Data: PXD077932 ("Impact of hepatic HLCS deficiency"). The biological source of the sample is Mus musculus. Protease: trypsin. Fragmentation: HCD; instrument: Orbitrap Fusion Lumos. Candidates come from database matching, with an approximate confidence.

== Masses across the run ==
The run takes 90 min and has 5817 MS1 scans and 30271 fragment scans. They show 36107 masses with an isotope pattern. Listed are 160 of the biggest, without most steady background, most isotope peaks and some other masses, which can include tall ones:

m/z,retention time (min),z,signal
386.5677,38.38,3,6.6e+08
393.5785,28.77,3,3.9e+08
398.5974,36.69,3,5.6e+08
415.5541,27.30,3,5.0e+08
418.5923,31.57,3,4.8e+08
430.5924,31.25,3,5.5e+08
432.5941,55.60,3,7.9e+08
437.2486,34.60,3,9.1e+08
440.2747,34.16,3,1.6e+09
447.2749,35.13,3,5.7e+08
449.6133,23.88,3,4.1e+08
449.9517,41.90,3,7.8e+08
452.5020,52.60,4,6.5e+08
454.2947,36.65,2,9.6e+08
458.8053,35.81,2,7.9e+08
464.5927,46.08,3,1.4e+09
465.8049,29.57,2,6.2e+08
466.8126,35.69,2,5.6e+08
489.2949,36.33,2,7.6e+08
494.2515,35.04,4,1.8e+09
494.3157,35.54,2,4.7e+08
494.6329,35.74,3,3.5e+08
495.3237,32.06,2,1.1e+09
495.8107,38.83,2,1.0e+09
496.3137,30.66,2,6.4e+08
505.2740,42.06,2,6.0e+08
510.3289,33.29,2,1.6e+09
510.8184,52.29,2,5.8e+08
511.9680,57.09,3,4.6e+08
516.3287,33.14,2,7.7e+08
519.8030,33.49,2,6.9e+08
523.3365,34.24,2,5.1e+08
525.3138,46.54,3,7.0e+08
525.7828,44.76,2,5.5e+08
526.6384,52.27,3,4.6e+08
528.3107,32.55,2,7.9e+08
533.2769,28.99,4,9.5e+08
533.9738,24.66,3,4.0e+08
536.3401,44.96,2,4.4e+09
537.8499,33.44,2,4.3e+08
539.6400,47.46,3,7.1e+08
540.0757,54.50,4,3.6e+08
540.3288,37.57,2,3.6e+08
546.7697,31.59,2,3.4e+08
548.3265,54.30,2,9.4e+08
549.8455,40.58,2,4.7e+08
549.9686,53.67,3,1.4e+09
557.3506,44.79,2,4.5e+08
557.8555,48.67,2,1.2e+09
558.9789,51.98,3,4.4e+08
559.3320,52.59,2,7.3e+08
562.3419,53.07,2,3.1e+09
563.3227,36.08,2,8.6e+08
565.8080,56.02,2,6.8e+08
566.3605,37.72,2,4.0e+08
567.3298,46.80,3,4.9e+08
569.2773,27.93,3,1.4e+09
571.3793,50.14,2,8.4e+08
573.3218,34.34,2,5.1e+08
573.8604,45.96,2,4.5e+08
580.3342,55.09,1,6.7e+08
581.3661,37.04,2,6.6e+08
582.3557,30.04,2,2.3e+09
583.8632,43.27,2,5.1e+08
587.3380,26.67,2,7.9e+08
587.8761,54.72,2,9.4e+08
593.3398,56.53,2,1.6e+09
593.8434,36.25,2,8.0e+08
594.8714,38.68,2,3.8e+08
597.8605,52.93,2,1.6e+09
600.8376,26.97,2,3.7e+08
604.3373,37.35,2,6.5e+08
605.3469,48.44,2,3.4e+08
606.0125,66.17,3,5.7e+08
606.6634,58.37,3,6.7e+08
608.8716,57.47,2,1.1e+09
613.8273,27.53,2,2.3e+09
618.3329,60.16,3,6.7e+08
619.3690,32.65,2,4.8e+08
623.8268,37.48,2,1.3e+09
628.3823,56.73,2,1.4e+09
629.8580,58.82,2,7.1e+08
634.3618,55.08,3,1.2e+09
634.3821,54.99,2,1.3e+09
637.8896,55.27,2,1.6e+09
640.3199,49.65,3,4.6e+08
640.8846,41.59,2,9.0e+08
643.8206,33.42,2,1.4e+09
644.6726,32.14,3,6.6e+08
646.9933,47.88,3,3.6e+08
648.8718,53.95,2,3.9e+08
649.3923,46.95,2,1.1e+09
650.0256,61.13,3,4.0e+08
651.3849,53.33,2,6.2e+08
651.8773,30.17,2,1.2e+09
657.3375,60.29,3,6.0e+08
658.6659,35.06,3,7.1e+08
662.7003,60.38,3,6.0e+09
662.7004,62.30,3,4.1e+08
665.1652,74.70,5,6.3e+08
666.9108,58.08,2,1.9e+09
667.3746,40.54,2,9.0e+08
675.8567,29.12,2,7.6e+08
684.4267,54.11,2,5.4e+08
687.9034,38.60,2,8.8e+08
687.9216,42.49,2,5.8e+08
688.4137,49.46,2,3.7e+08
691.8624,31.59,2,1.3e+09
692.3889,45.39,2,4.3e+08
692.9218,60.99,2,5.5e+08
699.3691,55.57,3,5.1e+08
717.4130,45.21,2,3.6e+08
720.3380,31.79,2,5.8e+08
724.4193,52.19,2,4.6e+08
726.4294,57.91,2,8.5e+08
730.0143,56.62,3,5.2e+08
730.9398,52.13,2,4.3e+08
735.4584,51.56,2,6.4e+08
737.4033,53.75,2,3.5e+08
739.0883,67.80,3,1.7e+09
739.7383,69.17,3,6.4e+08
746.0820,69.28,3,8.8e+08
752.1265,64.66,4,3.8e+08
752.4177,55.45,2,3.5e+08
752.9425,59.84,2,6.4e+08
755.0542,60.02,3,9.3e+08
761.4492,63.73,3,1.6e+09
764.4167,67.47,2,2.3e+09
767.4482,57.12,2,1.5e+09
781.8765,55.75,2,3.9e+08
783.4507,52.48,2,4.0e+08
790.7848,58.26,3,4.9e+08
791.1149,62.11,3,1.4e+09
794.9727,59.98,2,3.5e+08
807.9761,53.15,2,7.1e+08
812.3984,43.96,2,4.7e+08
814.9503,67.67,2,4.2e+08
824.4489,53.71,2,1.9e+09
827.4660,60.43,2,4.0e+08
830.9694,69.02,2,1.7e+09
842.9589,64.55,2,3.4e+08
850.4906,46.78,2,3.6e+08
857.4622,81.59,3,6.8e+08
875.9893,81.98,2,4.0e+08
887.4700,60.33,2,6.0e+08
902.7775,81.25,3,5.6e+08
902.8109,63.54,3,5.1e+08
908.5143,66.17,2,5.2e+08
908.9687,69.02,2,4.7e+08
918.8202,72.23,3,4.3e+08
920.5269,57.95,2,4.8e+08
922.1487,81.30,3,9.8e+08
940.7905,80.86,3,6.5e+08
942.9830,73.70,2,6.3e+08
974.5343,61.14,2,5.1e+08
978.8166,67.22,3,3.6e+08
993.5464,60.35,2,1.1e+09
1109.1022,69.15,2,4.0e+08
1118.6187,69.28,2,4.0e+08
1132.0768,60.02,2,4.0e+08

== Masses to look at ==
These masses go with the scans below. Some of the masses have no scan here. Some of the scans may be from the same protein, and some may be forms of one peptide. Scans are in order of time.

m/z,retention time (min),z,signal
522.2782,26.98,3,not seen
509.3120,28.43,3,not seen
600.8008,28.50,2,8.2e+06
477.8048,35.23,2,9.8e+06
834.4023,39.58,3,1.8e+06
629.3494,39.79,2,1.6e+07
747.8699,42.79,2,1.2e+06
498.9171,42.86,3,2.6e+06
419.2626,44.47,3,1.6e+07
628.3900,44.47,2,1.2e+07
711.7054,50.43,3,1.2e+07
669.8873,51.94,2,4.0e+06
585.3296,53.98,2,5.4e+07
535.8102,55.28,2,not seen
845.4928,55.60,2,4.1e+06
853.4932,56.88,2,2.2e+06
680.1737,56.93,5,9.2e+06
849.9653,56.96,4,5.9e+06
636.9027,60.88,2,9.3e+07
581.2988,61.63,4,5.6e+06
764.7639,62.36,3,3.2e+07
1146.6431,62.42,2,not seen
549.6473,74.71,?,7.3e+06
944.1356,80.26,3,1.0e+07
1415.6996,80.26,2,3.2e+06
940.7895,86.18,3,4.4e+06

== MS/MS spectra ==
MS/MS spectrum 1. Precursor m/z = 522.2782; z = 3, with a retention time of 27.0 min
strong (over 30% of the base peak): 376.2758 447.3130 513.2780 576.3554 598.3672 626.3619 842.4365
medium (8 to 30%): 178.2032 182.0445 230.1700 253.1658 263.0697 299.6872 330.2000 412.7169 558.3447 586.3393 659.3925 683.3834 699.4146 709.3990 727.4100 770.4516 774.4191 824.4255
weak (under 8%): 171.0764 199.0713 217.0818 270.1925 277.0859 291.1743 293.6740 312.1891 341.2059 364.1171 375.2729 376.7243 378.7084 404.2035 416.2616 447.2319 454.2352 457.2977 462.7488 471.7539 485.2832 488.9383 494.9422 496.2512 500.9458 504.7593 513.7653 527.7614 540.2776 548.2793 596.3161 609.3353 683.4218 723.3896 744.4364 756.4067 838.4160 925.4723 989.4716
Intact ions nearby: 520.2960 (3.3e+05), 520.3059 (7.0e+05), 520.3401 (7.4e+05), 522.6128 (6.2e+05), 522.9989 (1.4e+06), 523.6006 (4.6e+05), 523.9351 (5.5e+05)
Assigned peaks: 199.0713 int(TD-H2O) | 217.0818 int(TD) | 230.1700 intact tag | 253.1658 b2-NH3 | 263.0697 int(DM(+15.99)) | 270.1925 b2 | 277.0859 int(M(+15.99)E) | 364.1171 int(TDM(+15.99)) | 376.2758 y1 | 412.7169 b7-H2O²⁺ | 447.3130 y2 | 485.2832 a4 | 496.2512 b4-NH3 | 500.9458 precursor-CH4SO³⁺ | 513.2780 b4 | 558.3447 y3-H2O | 576.3554 y3 | 598.3672 a5 | 609.3353 b5-NH3 | 626.3619 b5 | 659.3925 y4-CH4SO | 699.4146 a6 | 709.3990 b6-H2O | 723.3896 y4 | 727.4100 b6 | 774.4191 y5-CH4SO | 824.4255 b7-H2O | 838.4160 y5 | 842.4365 b7 | 925.4723 b8-CH4SO | 989.4716 b8
Potential peptides:
1. LRENLTDM(+15.99)EAK(+229.16): 99%
From: CAP-Gly domain-containing linker protein 1 (Clip1, Q922J3)

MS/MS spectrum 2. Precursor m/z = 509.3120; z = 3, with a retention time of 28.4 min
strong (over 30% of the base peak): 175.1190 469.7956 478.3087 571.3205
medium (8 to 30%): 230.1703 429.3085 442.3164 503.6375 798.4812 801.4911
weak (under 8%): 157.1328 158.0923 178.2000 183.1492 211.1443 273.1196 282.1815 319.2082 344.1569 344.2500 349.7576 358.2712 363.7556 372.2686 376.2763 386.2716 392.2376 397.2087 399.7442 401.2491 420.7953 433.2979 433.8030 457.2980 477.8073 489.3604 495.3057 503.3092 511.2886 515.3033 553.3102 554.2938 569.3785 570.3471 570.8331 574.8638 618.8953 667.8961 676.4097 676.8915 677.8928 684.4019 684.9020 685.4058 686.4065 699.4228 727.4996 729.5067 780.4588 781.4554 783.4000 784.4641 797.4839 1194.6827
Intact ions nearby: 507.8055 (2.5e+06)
Assigned peaks: 158.0923 y1-NH3 | 175.1190 y1 | 183.1492 int(PL-CO) | 211.1443 int(PL) | 230.1703 intact tag | 273.1196 y2-NH3 | 282.1815 int(PLA) | 344.1569 y3-NH3 | 363.7556 b2-NH3²⁺ | 372.2686 b2²⁺ | 386.2716 b1 | 397.2087 int(DPLA) | 420.7953 b3²⁺ | 469.7956 b4-NH3²⁺ | 478.3087 b4²⁺ | 503.3092 precursor-H2O³⁺ | 503.6375 precursor-NH3³⁺ | 553.3102 y5-H2O | 554.2938 y5-NH3 | 570.3471 int(K(+229.16)PD) | 570.8331 y8²⁺ | 571.3205 y5 | 574.8638 b6-NH3²⁺ | 618.8953 b7²⁺ | 667.8961 b8-NH3²⁺ | 676.4097 b8²⁺ | 783.4000 y7
Potential peptides:
1. (+229.16)-RK(+229.16)PDPLADR: 99%
From: Solute carrier family 35 (UDP-N-acetylglucosamine (UDP-GlcNAc) transporter), member 3 (Slc35a3, E9Q3V2)

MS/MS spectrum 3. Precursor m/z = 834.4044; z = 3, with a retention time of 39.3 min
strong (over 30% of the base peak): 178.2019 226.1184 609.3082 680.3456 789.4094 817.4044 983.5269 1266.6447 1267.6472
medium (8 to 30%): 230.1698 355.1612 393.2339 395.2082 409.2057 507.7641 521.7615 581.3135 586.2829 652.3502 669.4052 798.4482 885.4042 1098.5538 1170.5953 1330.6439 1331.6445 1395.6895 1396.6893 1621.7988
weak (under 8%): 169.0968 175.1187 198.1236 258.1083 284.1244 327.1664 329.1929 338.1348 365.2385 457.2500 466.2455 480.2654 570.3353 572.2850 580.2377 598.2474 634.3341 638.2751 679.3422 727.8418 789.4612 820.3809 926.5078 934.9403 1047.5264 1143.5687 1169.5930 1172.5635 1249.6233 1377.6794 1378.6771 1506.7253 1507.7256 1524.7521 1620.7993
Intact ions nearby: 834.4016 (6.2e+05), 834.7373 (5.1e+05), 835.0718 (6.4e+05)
Assigned peaks: 175.1187 y1 | 230.1698 intact tag | 284.1244 int(PAD) | 329.1929 y3-CH4SO | 355.1612 int(PQE) | 365.2385 a1 | 393.2339 b1 | 409.2057 b5²⁺ | 457.2500 y4-CH4SO | 480.2654 b2 | 521.7615 b7²⁺ | 570.3353 y5-CH4SO | 581.3135 a3 | 586.2829 b8²⁺ | 598.2474 int(PADGQE) | 609.3082 b3 | 634.3341 y5 | 638.2751 int(PQEPAD) | 652.3502 a4 | 669.4052 y6-CH4SO | 680.3456 b4 | 727.8418 b11²⁺ | 789.4094 a5 | 798.4482 y7-CH4SO | 817.4044 b5 | 820.3809 b13²⁺ | 926.5078 y8-CH4SO | 983.5269 y9-CH4SO | 1047.5264 y9 | 1098.5538 y10-CH4SO | 1169.5930 y11-CH4SO | 1170.5953 y11-CH4SO isotope | 1266.6447 y12-CH4SO | 1267.6472 y12-CH4SO isotope | 1330.6439 y12 | 1331.6445 y12 isotope | 1395.6895 y13-CH4SO | 1620.7993 y15-CH4SO
Potential peptides:
1. (+229.16)-YSEAHPQEPADGQEVLQAM(+15.99)R: 99%
From: Sulfhydryl oxidase 1 (Qsox1, Q8BND5)

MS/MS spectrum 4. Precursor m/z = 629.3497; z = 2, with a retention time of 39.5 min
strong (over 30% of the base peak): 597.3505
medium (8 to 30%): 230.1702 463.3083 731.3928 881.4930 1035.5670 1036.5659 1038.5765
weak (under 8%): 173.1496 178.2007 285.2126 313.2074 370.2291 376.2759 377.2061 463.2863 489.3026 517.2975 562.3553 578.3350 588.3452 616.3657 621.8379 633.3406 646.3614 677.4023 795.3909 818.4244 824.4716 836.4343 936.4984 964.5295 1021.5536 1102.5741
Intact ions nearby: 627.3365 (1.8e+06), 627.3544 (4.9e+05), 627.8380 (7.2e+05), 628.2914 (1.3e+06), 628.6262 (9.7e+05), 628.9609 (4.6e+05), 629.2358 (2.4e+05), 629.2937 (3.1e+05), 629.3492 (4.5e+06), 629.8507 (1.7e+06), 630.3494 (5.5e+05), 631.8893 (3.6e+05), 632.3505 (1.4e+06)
Assigned peaks: 230.1702 intact tag | 370.2291 b2-CH4SO | 376.2759 y1 | 377.2061 b1 | 463.3083 y2 | 517.2975 b3-CH4SO | 578.3350 y3 | 597.3505 precursor-CH4SO²⁺ | 616.3657 b4-CH4SO | 677.4023 y4 | 731.3928 b5-CH4SO | 795.3909 b5 | 818.4244 b6-CH4SO | 824.4716 y5 | 881.4930 y6
Potential peptides:
1. (+229.16)-M(+15.99)GFVDSK(+229.16): 99%
From: Dipeptidyl peptidase 4 (Dpp4, P28843)

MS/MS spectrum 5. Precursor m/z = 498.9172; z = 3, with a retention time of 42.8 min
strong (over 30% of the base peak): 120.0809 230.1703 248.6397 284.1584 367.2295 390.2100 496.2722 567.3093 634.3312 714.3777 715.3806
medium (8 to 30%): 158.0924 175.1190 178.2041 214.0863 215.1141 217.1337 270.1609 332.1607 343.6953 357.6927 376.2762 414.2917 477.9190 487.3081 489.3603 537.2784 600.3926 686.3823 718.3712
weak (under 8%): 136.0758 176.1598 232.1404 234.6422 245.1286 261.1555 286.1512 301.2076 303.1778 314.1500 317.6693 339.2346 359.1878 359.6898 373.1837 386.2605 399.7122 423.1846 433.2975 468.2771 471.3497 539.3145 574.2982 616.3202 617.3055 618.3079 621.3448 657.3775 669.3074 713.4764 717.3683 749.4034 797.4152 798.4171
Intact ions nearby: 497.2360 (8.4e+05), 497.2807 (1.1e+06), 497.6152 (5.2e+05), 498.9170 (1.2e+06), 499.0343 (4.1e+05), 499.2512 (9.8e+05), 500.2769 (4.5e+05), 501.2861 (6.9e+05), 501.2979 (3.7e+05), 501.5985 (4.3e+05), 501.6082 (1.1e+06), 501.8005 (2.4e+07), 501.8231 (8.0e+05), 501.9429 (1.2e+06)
Assigned peaks: 120.0809 Imm-F | 158.0924 y1-NH3 | 175.1190 y1 | 215.1141 y2-NH3 | 217.1337 int(PF-CO) | 230.1703 intact tag | 232.1404 y2 | 245.1286 int(PF) | 248.6397 b2²⁺ | 284.1584 b3²⁺ | 286.1512 y3-NH3 | 303.1778 y3 | 314.1500 int(PFS-H2O) | 317.6693 y6²⁺ | 332.1607 int(PFS) | 339.2346 a1 | 357.6927 b4²⁺ | 367.2295 b1 | 373.1837 y4-NH3 | 390.2100 y4 | 468.2771 a2 | 496.2722 b2 | 537.2784 y5 | 539.3145 a3 | 567.3093 b3 | 616.3202 y6-H2O | 617.3055 y6-NH3 | 634.3312 y6 | 686.3823 a4 | 714.3777 b4 | 717.3683 y7-CH4SO | 797.4152 b5-CH4SO
Potential peptides:
1. (+229.16)-HEAFM(+15.99)PFSAGR: 99%
From: Cytochrome P450 2D26 (Cyp2d26, Q8CIM7)

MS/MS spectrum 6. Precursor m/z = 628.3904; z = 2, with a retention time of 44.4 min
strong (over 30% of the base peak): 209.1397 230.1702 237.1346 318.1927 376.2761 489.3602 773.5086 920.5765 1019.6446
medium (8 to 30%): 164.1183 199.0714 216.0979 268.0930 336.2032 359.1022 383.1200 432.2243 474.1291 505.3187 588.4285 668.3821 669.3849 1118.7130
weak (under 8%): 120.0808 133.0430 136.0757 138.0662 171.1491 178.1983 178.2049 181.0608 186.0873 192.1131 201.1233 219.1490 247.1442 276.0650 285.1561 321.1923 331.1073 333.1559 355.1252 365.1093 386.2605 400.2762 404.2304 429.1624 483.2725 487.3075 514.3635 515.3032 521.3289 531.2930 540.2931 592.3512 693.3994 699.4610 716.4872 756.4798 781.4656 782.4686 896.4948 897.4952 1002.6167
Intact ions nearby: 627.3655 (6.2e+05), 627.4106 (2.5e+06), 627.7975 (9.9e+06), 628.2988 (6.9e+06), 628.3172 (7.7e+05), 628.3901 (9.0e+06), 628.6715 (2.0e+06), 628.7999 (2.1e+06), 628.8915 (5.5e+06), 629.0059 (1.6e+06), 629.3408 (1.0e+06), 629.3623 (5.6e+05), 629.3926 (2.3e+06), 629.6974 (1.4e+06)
Assigned peaks: 120.0808 Imm-F | 186.0873 int(GQ) | 209.1397 a2 | 219.1490 int(VF-CO) | 230.1702 intact tag | 237.1346 b2 | 247.1442 int(VF) | 285.1561 int(GQV) | 318.1927 b3-H2O | 333.1559 int(FGQ) | 336.2032 b3 | 376.2761 y1 | 432.2243 int(VFGQ) | 483.2725 b4 | 489.3602 y2 | 540.2931 b5 | 588.4285 y3 | 699.4610 y4-NH3 | 716.4872 y4 | 756.4798 y5-NH3 | 773.5086 y5 | 920.5765 y6 | 1002.6167 y7-NH3 | 1019.6446 y7 | 1118.7130 y8
Potential peptides:
1. HVVFGQVIK(+229.16): 99%
From: Peptidyl-prolyl cis-trans isomerase D (Ppid, Q9CR16)

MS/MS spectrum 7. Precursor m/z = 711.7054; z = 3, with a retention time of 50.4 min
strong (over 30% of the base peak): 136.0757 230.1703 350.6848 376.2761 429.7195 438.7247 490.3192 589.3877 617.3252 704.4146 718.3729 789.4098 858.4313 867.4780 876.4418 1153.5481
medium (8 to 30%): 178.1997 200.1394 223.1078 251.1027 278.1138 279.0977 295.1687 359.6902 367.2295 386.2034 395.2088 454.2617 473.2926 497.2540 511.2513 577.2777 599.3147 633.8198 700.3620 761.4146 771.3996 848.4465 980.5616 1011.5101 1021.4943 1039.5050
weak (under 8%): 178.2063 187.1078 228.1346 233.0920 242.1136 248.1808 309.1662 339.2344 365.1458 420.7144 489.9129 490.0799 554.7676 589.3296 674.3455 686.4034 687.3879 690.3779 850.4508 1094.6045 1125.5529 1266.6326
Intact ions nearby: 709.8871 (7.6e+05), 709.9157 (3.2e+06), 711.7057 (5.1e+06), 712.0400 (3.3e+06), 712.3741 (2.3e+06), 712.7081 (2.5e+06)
Assigned peaks: 136.0757 Imm-Y | 200.1394 int(NI-CO) | 223.1078 int(SY-CO) | 228.1346 int(NI) | 230.1703 intact tag | 233.0920 int(SY-H2O) | 251.1027 int(SY) | 278.1138 int(YN) | 279.0977 int(YD) | 309.1662 b3²⁺ | 339.2344 a1 | 350.6848 b4-H2O²⁺ | 359.6902 b4²⁺ | 365.1458 int(SYN) | 367.2295 b1 | 376.2761 y1 | 386.2034 b5-H2O²⁺ | 395.2088 b5²⁺ | 429.7195 b6-H2O²⁺ | 438.7247 b6²⁺ | 454.2617 b2 | 473.2926 y2-NH3 | 490.3192 y2 | 511.2513 b7-H2O²⁺ | 577.2777 b8²⁺ | 589.3296 a3 | 589.3877 y3 | 599.3147 b3-H2O | 617.3252 b3 | 633.8198 b9²⁺ | 686.4034 y4-H2O | 687.3879 y4-NH3 | 690.3779 a4 | 700.3620 b4-H2O | 704.4146 y4 | 718.3729 b4 | 761.4146 a5 | 771.3996 b5-H2O | 789.4098 b5 | 848.4465 a6 | 850.4508 y5-NH3 | 858.4313 b6-H2O | 867.4780 y5 | 876.4418 b6 | 980.5616 y6 | 1011.5101 a7 | 1021.4943 b7-H2O | 1039.5050 b7 | 1094.6045 y7 | 1125.5529 a8 | 1153.5481 b8 | 1266.6326 b9
Potential peptides:
1. (+229.16)-HSYTASYNIYDVNK(+229.16): 99%
From: Dipeptidyl peptidase 4 (Dpp4, P28843)

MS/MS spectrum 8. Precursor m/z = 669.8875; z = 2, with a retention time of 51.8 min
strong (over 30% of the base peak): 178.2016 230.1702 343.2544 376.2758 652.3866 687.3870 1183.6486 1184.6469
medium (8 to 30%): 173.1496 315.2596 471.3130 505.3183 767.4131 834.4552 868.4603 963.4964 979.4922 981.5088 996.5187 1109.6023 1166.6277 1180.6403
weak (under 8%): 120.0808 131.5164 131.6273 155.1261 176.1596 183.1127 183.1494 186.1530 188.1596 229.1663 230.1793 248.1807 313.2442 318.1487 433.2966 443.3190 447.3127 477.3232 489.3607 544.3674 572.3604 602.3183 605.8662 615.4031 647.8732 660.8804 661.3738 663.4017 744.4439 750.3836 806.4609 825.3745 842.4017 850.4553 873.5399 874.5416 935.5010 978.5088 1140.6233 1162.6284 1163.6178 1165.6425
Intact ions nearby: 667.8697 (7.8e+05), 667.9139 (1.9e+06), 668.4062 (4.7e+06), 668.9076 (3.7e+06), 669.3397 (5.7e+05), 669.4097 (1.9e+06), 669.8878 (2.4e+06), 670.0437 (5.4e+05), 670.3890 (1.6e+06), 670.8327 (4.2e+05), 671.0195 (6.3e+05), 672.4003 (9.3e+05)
Assigned peaks: 120.0808 Imm-F | 230.1702 intact tag | 315.2596 a1 | 343.2544 b1 | 376.2758 y1 | 443.3190 a2 | 471.3130 b2 | 505.3183 y2 | 544.3674 a3 | 572.3604 b3 | 652.3866 y3 | 660.8804 precursor-H2O²⁺ | 661.3738 precursor-NH3²⁺ | 687.3870 b4 | 750.3836 y4-NH3 | 767.4131 y4 | 806.4609 a5 | 834.4552 b5 | 850.4553 y5-H2O | 868.4603 y5 | 935.5010 a6 | 963.4964 b6 | 978.5088 y6-H2O | 979.4922 y6-NH3 | 996.5187 y6
Potential peptides:
1. (+229.16)-IQTDFEK(+229.16): 99%
From: Splicing factor 3A subunit 3 (Sf3a3, Q9D554)

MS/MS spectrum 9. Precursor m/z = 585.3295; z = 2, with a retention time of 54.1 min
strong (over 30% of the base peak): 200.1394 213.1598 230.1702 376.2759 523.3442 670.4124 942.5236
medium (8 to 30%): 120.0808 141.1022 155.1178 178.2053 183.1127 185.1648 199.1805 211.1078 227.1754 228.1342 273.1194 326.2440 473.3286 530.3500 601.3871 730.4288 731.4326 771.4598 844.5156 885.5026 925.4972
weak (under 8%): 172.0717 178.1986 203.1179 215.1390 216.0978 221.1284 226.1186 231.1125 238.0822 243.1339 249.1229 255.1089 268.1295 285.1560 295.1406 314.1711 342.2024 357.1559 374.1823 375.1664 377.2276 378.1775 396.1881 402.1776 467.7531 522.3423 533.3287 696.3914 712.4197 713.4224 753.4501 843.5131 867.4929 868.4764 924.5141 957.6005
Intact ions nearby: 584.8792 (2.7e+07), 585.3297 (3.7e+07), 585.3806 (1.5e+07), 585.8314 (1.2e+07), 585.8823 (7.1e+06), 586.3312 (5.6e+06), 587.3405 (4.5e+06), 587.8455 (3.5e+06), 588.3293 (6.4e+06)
Assigned peaks: 120.0808 Imm-F | 172.0717 int(GN) | 200.1394 a2 | 211.1078 b2-NH3 | 216.0978 int(NT) | 221.1284 int(TF-CO) | 228.1342 b2 | 230.1702 intact tag | 231.1125 int(TF-H2O) | 249.1229 int(TF) | 255.1089 int(GNT-H2O) | 268.1295 b3-NH3 | 273.1194 int(GNT) | 285.1560 b3 | 376.2759 y1 | 377.2276 y4-H2O²⁺ | 523.3442 y2 | 670.4124 y3 | 753.4501 y4-H2O | 771.4598 y4 | 867.4929 y5-H2O | 868.4764 y5-NH3 | 885.5026 y5 | 924.5141 y6-H2O | 925.4972 y6-NH3 | 942.5236 y6
Potential peptides:
1. NIGNTFFK(+229.16): 99%
From: Peptidyl-prolyl cis-trans isomerase D (Ppid, Q9CR16)

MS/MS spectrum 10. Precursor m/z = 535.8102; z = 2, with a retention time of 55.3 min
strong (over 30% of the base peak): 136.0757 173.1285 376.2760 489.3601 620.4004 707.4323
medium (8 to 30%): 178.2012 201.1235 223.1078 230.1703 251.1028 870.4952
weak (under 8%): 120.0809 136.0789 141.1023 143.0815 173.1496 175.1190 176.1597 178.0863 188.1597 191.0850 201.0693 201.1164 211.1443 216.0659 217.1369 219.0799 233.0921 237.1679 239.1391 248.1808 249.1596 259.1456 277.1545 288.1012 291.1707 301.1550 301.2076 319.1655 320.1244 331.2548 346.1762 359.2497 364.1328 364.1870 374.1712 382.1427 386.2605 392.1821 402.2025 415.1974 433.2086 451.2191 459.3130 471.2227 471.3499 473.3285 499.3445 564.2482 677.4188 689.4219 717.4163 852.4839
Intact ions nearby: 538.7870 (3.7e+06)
Assigned peaks: 136.0757 Imm-Y | 173.1285 a2 | 191.0850 int(SM-CO) | 201.0693 int(SM-H2O) | 201.1235 b2 | 219.0799 int(SM) | 223.1078 int(YS-CO) | 230.1703 intact tag | 233.0921 int(YS-H2O) | 249.1596 int(LY-CO) | 251.1028 int(YS) | 277.1545 int(LY) | 346.1762 b3-H2O | 359.2497 y1-NH3 | 364.1328 int(YSM-H2O) | 364.1870 b3 | 376.2760 y1 | 382.1427 int(YSM) | 433.2086 b4-H2O | 451.2191 b4 | 471.3499 y2-H2O | 489.3601 y2 | 564.2482 b5-H2O | 620.4004 y3 | 689.4219 y4-H2O | 707.4323 y4 | 852.4839 y5-H2O | 870.4952 y5
Potential peptides:
1. SLYSMIK(+229.16): 98%
From: Annexin A5 (Anxa5, P48036) (or a close relative)

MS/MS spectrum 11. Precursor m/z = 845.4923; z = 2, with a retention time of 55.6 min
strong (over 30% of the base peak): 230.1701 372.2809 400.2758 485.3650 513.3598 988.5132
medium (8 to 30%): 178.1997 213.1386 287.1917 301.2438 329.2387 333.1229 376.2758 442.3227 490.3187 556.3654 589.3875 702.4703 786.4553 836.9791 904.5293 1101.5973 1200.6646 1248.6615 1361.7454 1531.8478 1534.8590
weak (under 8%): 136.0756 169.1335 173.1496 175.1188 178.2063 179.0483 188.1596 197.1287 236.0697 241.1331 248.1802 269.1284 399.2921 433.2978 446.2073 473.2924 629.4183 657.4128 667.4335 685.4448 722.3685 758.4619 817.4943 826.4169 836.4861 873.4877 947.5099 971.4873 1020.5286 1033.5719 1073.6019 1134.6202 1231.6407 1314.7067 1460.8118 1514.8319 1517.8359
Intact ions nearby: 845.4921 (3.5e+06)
Assigned peaks: 230.1701 intact tag | 301.2438 a1 | 329.2387 b1 | 376.2758 y1 | 442.3227 b2 | 473.2924 y2-NH3 | 490.3187 y2 | 556.3654 b3 | 589.3875 y3 | 629.4183 a4 | 657.4128 b4 | 685.4448 y4-NH3 | 702.4703 y4 | 758.4619 a5 | 786.4553 b5 | 817.4943 y5 | 836.4861 precursor-H2O²⁺ | 836.9791 precursor-NH3²⁺ | 873.4877 b6 | 904.5293 y6 | 971.4873 b7-NH3 | 988.5132 b7 | 1033.5719 y7 | 1073.6019 a8 | 1101.5973 b8 | 1134.6202 y8 | 1200.6646 b9 | 1231.6407 y9-NH3 | 1248.6615 y9 | 1314.7067 b10 | 1361.7454 y10
Potential peptides:
1. (+229.16)-VLNTESDLVNK(+229.16): 99%
From: Sulfhydryl oxidase 1 (Qsox1, Q8BND5)

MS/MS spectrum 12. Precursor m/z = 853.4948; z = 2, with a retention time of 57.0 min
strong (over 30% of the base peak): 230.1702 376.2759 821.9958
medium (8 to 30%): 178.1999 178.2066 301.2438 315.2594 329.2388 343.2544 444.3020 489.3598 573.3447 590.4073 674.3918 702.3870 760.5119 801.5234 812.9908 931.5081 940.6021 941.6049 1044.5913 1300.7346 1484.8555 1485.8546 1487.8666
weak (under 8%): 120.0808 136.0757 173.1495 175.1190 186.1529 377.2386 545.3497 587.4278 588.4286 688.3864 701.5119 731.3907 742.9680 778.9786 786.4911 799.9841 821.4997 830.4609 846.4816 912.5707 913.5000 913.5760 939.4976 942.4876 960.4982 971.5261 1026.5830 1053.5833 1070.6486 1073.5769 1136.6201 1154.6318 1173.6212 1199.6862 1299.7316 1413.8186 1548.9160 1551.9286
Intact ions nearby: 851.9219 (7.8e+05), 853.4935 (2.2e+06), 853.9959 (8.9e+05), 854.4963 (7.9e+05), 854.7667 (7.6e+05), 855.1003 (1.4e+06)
Assigned peaks: 230.1702 intact tag | 315.2594 a1 | 343.2544 b1 | 376.2759 y1 | 444.3020 b2 | 489.3598 y2 | 545.3497 a3 | 573.3447 b3 | 590.4073 y3 | 674.3918 a4 | 702.3870 b4 | 760.5119 y5 | 821.4997 precursor-CH4SO²⁺ | 939.4976 b7-CH4SO | 940.6021 y7-CH4SO | 1299.7316 y10-CH4SO
Potential peptides:
1. (+229.16)-ITEEPM(+15.99)GITLK(+229.16): 99%
From: 55 kDa erythrocyte membrane protein (Mpp1, P70290)

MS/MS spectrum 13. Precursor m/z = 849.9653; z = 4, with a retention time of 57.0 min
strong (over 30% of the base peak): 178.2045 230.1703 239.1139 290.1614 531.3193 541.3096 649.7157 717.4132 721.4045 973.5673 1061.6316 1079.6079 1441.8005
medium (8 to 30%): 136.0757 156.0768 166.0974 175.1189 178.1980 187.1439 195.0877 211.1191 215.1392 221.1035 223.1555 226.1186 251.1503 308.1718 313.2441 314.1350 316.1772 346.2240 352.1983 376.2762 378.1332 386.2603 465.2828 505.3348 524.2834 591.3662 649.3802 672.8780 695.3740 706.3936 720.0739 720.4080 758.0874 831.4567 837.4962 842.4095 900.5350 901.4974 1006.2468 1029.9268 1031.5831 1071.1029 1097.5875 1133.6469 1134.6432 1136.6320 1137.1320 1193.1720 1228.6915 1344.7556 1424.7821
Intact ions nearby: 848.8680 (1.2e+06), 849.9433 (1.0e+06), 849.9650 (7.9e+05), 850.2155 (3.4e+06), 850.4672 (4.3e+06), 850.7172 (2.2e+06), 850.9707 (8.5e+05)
Assigned peaks: 136.0757 Imm-Y | 175.1189 y1 | 187.1439 int(TL-CO) | 211.1191 a2 | 215.1392 int(TL) | 221.1035 b2-H2O | 230.1703 intact tag | 239.1139 b2 | 352.1983 b3 | 378.1332 int(TEM(+15.99)) | 465.2828 b4 | 505.3348 int(FK(+229.16)) | 524.2834 y5-NH3 | 531.3193 y7²⁺ | 541.3096 y5 | 649.3802 y13³⁺ | 649.7157 y13³⁺ isotope | 672.8780 y10²⁺ | 695.3740 b6 | 717.4132 int(PDFK(+229.16)) | 720.0739 y15³⁺ | 720.4080 y15³⁺ isotope | 721.4045 y11²⁺ | 758.0874 y16³⁺ | 842.4095 b7 | 901.4974 y20³⁺ | 973.5673 y13²⁺ | 1061.6316 y7 | 1071.1029 y15-NH3²⁺ | 1079.6079 y15²⁺ | 1136.6320 y16²⁺ | 1137.1320 y16²⁺ isotope | 1193.1720 y17²⁺ | 1228.6915 y18²⁺ | 1344.7556 y10 | 1424.7821 y11-NH3 | 1441.8005 y11
Potential peptides:
1. HTLITEM(+15.99)VALNPDFK(+229.16)PPADYK(+229.16)PPATR: 99%
From: Splicing factor 1 (Sf1, Q64213)

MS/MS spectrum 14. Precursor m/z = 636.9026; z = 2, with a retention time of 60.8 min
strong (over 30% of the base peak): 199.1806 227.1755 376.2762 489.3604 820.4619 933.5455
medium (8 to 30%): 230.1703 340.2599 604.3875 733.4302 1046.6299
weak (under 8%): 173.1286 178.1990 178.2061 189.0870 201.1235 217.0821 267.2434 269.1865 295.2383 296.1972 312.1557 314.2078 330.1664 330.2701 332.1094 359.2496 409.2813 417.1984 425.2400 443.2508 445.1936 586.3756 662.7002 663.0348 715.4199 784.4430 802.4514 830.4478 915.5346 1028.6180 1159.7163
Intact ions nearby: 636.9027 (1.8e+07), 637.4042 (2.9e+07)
Assigned peaks: 173.1286 int(IS-CO) | 189.0870 int(SE-CO) | 199.1806 a2 | 201.1235 int(IS) | 217.0821 int(SE) | 227.1755 b2 | 230.1703 intact tag | 296.1972 int(LIS-H2O) | 312.1557 int(ISE-H2O) | 314.2078 int(LIS) | 330.1664 int(ISE) | 332.1094 int(SED) | 340.2599 b3 | 359.2496 y1-NH3 | 376.2762 y1 | 443.2508 int(LISE) | 445.1936 int(ISED) | 489.3604 y2 | 586.3756 y3-H2O | 604.3875 y3 | 715.4199 y4-H2O | 733.4302 y4 | 784.4430 b7 | 802.4514 y5-H2O | 820.4619 y5 | 915.5346 y6-H2O | 933.5455 y6 | 1028.6180 y7-H2O | 1046.6299 y7 | 1159.7163 y8
Potential peptides:
1. ILLISEDLK(+229.16): 99%
From: Peptidyl-prolyl cis-trans isomerase D (Ppid, Q9CR16)

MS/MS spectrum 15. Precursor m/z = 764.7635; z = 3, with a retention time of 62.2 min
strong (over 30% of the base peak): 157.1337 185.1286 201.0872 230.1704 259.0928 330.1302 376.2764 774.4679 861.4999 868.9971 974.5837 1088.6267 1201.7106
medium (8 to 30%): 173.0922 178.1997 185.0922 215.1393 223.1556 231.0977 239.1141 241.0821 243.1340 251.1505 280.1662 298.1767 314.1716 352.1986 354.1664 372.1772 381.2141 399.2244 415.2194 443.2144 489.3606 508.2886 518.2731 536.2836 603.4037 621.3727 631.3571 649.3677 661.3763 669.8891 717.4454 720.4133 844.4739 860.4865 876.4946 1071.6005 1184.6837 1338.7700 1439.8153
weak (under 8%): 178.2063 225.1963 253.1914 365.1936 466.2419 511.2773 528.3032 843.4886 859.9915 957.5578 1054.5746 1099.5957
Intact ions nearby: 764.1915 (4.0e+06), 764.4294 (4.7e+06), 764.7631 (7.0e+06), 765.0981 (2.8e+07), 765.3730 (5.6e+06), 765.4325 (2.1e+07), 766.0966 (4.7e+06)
Assigned peaks: 157.1337 a2 | 173.0922 int(AE-CO) | 185.0922 int(PS) | 185.1286 b2 | 201.0872 int(AE) | 215.1393 int(LT) | 223.1556 int(HL-CO) | 230.1704 intact tag | 231.0977 int(EE-CO) | 239.1141 int(TH) | 241.0821 int(EE-H2O) | 243.1340 int(EL) | 251.1505 int(HL) | 259.0928 int(EE) | 280.1662 int(LPS-H2O) | 298.1767 int(LPS) | 314.1716 b3 | 330.1302 int(AEE) | 352.1986 int(LTH) | 354.1664 int(EEL-H2O) | 365.1936 int(HLN) | 372.1772 int(EEL) | 376.2764 y1 | 399.2244 int(PSLT) | 415.2194 a4 | 443.2144 b4 | 466.2419 int(THLN) | 489.3606 y2 | 536.2836 int(PSLTH) | 603.4037 y3 | 649.3677 int(PSLTHL) | 661.3763 y10-NH3²⁺ | 669.8891 y10²⁺ | 717.4454 y4 | 720.4133 y11²⁺ | 774.4679 y5 | 843.4886 y6-H2O | 844.4739 y6-NH3 | 859.9915 y14-H2O²⁺ | 860.4865 y14-NH3²⁺ | 861.4999 y6 | 868.9971 y14²⁺ | 957.5578 y7-NH3 | 974.5837 y7 | 1054.5746 y17²⁺ | 1071.6005 y8-NH3 | 1088.6267 y8 | 1184.6837 y9-NH3 | 1201.7106 y9 | 1338.7700 y10 | 1439.8153 y11
Potential peptides:
1. LAEELPSLTHLNLSGNNLK(+229.16): 99%
From: Acidic leucine-rich nuclear phosphoprotein 32 family member B (Anp32b, Q9EST5)

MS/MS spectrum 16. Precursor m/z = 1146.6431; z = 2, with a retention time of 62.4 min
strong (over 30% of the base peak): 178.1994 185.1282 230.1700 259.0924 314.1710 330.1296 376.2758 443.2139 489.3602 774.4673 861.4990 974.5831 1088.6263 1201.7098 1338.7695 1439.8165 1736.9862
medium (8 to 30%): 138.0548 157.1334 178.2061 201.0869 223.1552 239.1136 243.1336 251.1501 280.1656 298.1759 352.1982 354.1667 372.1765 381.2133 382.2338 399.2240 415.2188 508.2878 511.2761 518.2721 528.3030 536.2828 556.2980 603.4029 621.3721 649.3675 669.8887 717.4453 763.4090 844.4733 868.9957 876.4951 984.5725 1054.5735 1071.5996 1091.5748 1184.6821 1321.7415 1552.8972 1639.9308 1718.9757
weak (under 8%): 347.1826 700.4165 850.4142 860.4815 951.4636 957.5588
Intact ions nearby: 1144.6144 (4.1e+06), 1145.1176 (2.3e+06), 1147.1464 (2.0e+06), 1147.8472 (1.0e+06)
The same neutral mass as scan 15, at another charge and at about the same time. Recurring here: scan 15's y7, y8, y9, y10, y10²⁺, y11, y14²⁺ and y17²⁺.
Assigned peaks: 157.1334 a2 | 185.1282 b2 | 201.0869 int(AE) | 223.1552 int(HL-CO) | 230.1700 intact tag | 239.1136 int(TH) | 243.1336 int(EL) | 251.1501 int(HL) | 259.0924 int(EE) | 280.1656 int(LPS-H2O) | 298.1759 int(LPS) | 314.1710 b3 | 330.1296 int(AEE) | 352.1982 int(LTH) | 354.1667 int(EEL-H2O) | 372.1765 int(EEL) | 376.2758 y1 | 399.2240 int(PSLT) | 415.2188 a4 | 443.2139 b4 | 489.3602 y2 | 528.3030 a5 | 536.2828 int(PSLTH) | 556.2980 b5 | 603.4029 y3 | 649.3675 int(PSLTHL) | 669.8887 y10²⁺ | 700.4165 y4-NH3 | 717.4453 y4 | 774.4673 y5 | 844.4733 y6-NH3 | 860.4815 y14-NH3²⁺ | 861.4990 y6 | 868.9957 y14²⁺ | 957.5588 y7-NH3 | 974.5831 y7 | 1054.5735 y17²⁺ | 1071.5996 y8-NH3 | 1088.6263 y8 | 1091.5748 b10 | 1184.6821 y9-NH3 | 1201.7098 y9 | 1321.7415 y10-NH3 | 1338.7695 y10 | 1439.8165 y11 | 1552.8972 y12 | 1639.9308 y13 | 1718.9757 y14-H2O | 1736.9862 y14
Potential peptides:
1. LAEELPSLTHLNLSGNNLK(+229.16): 99%
From: Acidic leucine-rich nuclear phosphoprotein 32 family member B (Anp32b, Q9EST5)

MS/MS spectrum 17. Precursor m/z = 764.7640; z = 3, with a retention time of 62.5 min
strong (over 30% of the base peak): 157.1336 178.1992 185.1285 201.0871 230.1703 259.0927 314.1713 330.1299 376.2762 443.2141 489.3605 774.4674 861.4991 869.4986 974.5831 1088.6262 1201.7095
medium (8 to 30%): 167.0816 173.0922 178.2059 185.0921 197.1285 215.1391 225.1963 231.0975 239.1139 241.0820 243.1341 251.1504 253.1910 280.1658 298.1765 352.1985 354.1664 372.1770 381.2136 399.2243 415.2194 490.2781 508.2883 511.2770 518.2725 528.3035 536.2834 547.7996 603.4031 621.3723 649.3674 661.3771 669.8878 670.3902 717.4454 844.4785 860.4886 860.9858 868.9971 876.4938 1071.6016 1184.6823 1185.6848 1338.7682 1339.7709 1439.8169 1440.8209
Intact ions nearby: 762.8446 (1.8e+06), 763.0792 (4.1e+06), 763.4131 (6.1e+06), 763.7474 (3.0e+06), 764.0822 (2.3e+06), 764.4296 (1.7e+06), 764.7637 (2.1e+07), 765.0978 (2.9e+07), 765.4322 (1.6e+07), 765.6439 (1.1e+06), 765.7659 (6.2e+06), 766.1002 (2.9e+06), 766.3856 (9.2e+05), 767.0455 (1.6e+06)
Same neutral mass as scan 16, at another charge and at about the same time. Shared peaks include scan 16's y6, y7, y8, y9, y10, y10²⁺, y11 and y14²⁺.
Assigned peaks: 157.1336 a2 | 167.0816 int(PS-H2O) | 173.0922 int(AE-CO) | 185.0921 int(PS) | 185.1285 b2 | 197.1285 int(LT-H2O) | 201.0871 int(AE) | 215.1391 int(LT) | 230.1703 intact tag | 231.0975 int(EE-CO) | 239.1139 int(TH) | 241.0820 int(EE-H2O) | 243.1341 int(EL) | 251.1504 int(HL) | 259.0927 int(EE) | 280.1658 int(LPS-H2O) | 298.1765 int(LPS) | 314.1713 b3 | 330.1299 int(AEE) | 352.1985 int(LTH) | 354.1664 int(EEL-H2O) | 372.1770 int(EEL) | 376.2762 y1 | 399.2243 int(PSLT) | 415.2194 a4 | 443.2141 b4 | 489.3605 y2 | 536.2834 int(PSLTH) | 603.4031 y3 | 649.3674 int(PSLTHL) | 661.3771 y10-NH3²⁺ | 669.8878 y10²⁺ | 670.3902 y10²⁺ isotope | 717.4454 y4 | 774.4674 y5 | 844.4785 y6-NH3 | 860.4886 y14-NH3²⁺ | 860.9858 y14-NH3²⁺ isotope | 861.4991 y6 | 868.9971 y14²⁺ | 974.5831 y7 | 1071.6016 y8-NH3 | 1088.6262 y8 | 1184.6823 y9-NH3 | 1185.6848 y9-NH3 isotope | 1201.7095 y9 | 1338.7682 y10 | 1339.7709 y10 isotope | 1439.8169 y11 | 1440.8209 y11 isotope
Potential peptides:
1. LAEELPSLTHLNLSGNNLK(+229.16): 99%
From: Acidic leucine-rich nuclear phosphoprotein 32 family member B (Anp32b, Q9EST5)

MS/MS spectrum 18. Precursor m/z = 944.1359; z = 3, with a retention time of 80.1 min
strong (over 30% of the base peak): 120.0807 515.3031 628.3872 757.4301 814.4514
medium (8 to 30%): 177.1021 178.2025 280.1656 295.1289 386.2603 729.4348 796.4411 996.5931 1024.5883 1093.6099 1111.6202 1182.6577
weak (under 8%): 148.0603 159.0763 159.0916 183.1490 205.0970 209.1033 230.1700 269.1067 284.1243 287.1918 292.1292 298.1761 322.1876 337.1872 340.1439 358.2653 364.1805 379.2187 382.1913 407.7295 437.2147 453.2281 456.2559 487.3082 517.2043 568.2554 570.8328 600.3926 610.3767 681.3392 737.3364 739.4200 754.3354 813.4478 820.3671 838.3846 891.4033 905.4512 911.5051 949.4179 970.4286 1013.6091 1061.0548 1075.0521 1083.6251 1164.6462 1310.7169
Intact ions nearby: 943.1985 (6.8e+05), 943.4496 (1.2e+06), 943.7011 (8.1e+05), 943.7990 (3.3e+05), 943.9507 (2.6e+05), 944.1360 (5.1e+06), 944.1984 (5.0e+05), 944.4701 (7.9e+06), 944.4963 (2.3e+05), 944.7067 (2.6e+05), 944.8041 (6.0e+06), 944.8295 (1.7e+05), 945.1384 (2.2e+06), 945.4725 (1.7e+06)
Assigned peaks: 120.0807 Imm-F | 148.0603 y1 | 159.0763 int(SA) | 159.0916 Imm-W | 177.1021 int(GF-CO) | 205.0970 int(GF) | 209.1033 int(AH) | 230.1700 intact tag | 269.1067 int(HM) | 280.1656 int(PLS-H2O) | 284.1243 int(EGP) | 287.1918 b1 | 292.1292 int(SGF) | 295.1289 y2 | 298.1761 int(PLS) | 322.1876 int(IAH) | 340.1439 int(AHM) | 358.2653 a2 | 382.1913 int(HMI) | 386.2603 b2 | 437.2147 int(DIAH) | 453.2281 int(IAHM) | 487.3082 a3 | 515.3031 b3 | 517.2043 int(TNWD) | 600.3926 a4 | 610.3767 b4-H2O | 628.3872 b4 | 729.4348 a5 | 739.4200 b5-H2O | 757.4301 b5 | 796.4411 b6-H2O | 814.4514 b6 | 820.3671 y7 | 891.4033 y8 | 911.5051 b7 | 996.5931 a8 | 1024.5883 b8 | 1083.6251 a9 | 1093.6099 b9-H2O | 1111.6202 b9 | 1164.6462 b10-H2O | 1182.6577 b10 | 1310.7169 b11
Potential peptides:
1. (+229.16)-GVEIEGPLSAQTNWDIAHMISGFE: 99%
From: Proteasome subunit beta type-4 (Psmb4, P99026)

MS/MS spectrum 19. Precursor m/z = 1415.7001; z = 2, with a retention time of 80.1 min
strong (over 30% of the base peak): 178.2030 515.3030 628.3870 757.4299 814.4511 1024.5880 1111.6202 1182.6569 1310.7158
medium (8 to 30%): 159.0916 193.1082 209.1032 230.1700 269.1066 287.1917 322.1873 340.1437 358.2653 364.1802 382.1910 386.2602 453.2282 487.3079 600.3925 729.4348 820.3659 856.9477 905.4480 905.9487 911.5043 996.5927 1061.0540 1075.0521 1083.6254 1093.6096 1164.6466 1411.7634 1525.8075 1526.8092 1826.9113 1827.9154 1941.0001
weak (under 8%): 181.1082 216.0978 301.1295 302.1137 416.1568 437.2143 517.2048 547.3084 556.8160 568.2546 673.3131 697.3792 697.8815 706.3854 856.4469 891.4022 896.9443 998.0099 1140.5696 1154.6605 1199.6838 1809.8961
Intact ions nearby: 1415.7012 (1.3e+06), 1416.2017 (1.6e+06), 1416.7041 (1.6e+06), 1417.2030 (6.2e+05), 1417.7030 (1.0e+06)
Same neutral mass as scan 18, in a different charge state and at about the same time. Recurring here: that scan's b6, b7, b8, b9, b10, b11, y7 and y8.
Assigned peaks: 159.0916 Imm-W | 181.1082 int(AH-CO) | 209.1032 int(AH) | 216.0978 int(TN) | 230.1700 intact tag | 269.1066 int(HM) | 287.1917 b1 | 301.1295 int(NW) | 302.1137 int(WD) | 322.1873 int(IAH) | 340.1437 int(AHM) | 358.2653 a2 | 382.1910 int(HMI) | 386.2602 b2 | 416.1568 int(NWD) | 437.2143 int(DIAH) | 453.2282 int(IAHM) | 487.3079 a3 | 515.3030 b3 | 517.2048 int(TNWD) | 600.3925 a4 | 628.3870 b4 | 729.4348 a5 | 757.4299 b5 | 814.4511 b6 | 820.3659 y7 | 891.4022 y8 | 911.5043 b7 | 996.5927 a8 | 1024.5880 b8 | 1083.6254 a9 | 1093.6096 b9-H2O | 1111.6202 b9 | 1154.6605 a10 | 1164.6466 b10-H2O | 1182.6569 b10 | 1310.7158 b11 | 1411.7634 b12 | 1525.8075 b13 | 1526.8092 b13 isotope | 1809.8961 b15-NH3 | 1826.9113 b15 | 1827.9154 b15 isotope
Potential peptides:
1. (+229.16)-GVEIEGPLSAQTNWDIAHMISGFE: 99%
From: Proteasome subunit beta type-4 (Psmb4, P99026)

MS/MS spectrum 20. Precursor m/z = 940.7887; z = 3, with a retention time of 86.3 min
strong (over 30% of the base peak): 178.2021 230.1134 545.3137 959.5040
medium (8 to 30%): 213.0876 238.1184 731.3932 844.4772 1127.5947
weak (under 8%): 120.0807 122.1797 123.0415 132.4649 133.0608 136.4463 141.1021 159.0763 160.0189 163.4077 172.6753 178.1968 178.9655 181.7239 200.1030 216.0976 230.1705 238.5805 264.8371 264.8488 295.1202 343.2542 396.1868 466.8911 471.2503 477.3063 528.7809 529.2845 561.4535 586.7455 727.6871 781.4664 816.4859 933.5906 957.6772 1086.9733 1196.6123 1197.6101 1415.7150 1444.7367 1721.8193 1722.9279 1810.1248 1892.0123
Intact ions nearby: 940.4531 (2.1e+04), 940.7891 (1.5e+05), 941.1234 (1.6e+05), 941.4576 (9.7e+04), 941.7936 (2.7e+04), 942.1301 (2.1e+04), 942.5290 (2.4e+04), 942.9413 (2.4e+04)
Assigned peaks: no ion series assigned
Potential peptides: none found

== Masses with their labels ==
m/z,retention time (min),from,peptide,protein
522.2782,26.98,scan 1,LRENLTDM(+15.99)EAK(+229.16),Clip1
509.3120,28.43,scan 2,(+229.16)-RK(+229.16)PDPLADR,Slc35a3
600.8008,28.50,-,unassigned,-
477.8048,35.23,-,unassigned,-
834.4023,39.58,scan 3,(+229.16)-YSEAHPQEPADGQEVLQAM(+15.99)R,Qsox1
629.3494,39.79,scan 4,(+229.16)-M(+15.99)GFVDSK(+229.16),Dpp4
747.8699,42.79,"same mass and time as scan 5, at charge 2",(+229.16)-HEAFM(+15.99)PFSAGR,Cyp2d26
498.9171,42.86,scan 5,(+229.16)-HEAFM(+15.99)PFSAGR,Cyp2d26
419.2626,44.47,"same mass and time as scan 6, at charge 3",HVVFGQVIK(+229.16),Ppid
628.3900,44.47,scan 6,HVVFGQVIK(+229.16),Ppid
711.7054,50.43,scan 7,(+229.16)-HSYTASYNIYDVNK(+229.16),Dpp4
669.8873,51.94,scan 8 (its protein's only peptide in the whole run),(+229.16)-IQTDFEK(+229.16),Sf3a3 (rests on one peptide)
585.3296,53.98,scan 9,NIGNTFFK(+229.16),Ppid
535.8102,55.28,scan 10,SLYSMIK(+229.16),Anxa5 (or a close relative)
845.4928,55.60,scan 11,(+229.16)-VLNTESDLVNK(+229.16),Qsox1
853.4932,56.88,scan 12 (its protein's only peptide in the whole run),(+229.16)-ITEEPM(+15.99)GITLK(+229.16),Mpp1 (rests on one peptide)
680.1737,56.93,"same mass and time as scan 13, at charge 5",HTLITEM(+15.99)VALNPDFK(+229.16)PPADYK(+229.16)PPATR,Sf1
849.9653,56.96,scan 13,HTLITEM(+15.99)VALNPDFK(+229.16)PPADYK(+229.16)PPATR,Sf1
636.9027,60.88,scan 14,ILLISEDLK(+229.16),Ppid
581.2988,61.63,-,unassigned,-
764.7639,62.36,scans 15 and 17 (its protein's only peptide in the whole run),LAEELPSLTHLNLSGNNLK(+229.16),Anp32b (rests on one peptide)
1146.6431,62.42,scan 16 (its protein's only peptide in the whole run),LAEELPSLTHLNLSGNNLK(+229.16),Anp32b (rests on one peptide)
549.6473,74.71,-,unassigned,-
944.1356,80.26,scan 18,(+229.16)-GVEIEGPLSAQTNWDIAHMISGFE,Psmb4
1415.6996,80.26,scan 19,(+229.16)-GVEIEGPLSAQTNWDIAHMISGFE,Psmb4
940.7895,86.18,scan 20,unassigned,-

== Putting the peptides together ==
- Scans 3 and 11: 2 peptides of Sulfhydryl oxidase 1 (Qsox1, Q8BND5). These scans cover residues 221-231 and 424-443 of its 748 residues.
- Scans 4 and 7: 2 peptides of Dipeptidyl peptidase 4 (Dpp4, P28843). These scans cover residues 120-133 and 610-616 of its 760 residues.
- Scans 6, 9 and 14: 3 peptides of Peptidyl-prolyl cis-trans isomerase D (Ppid, Q9CR16). These scans cover residues 146-154 and 219-235 of its 370 residues.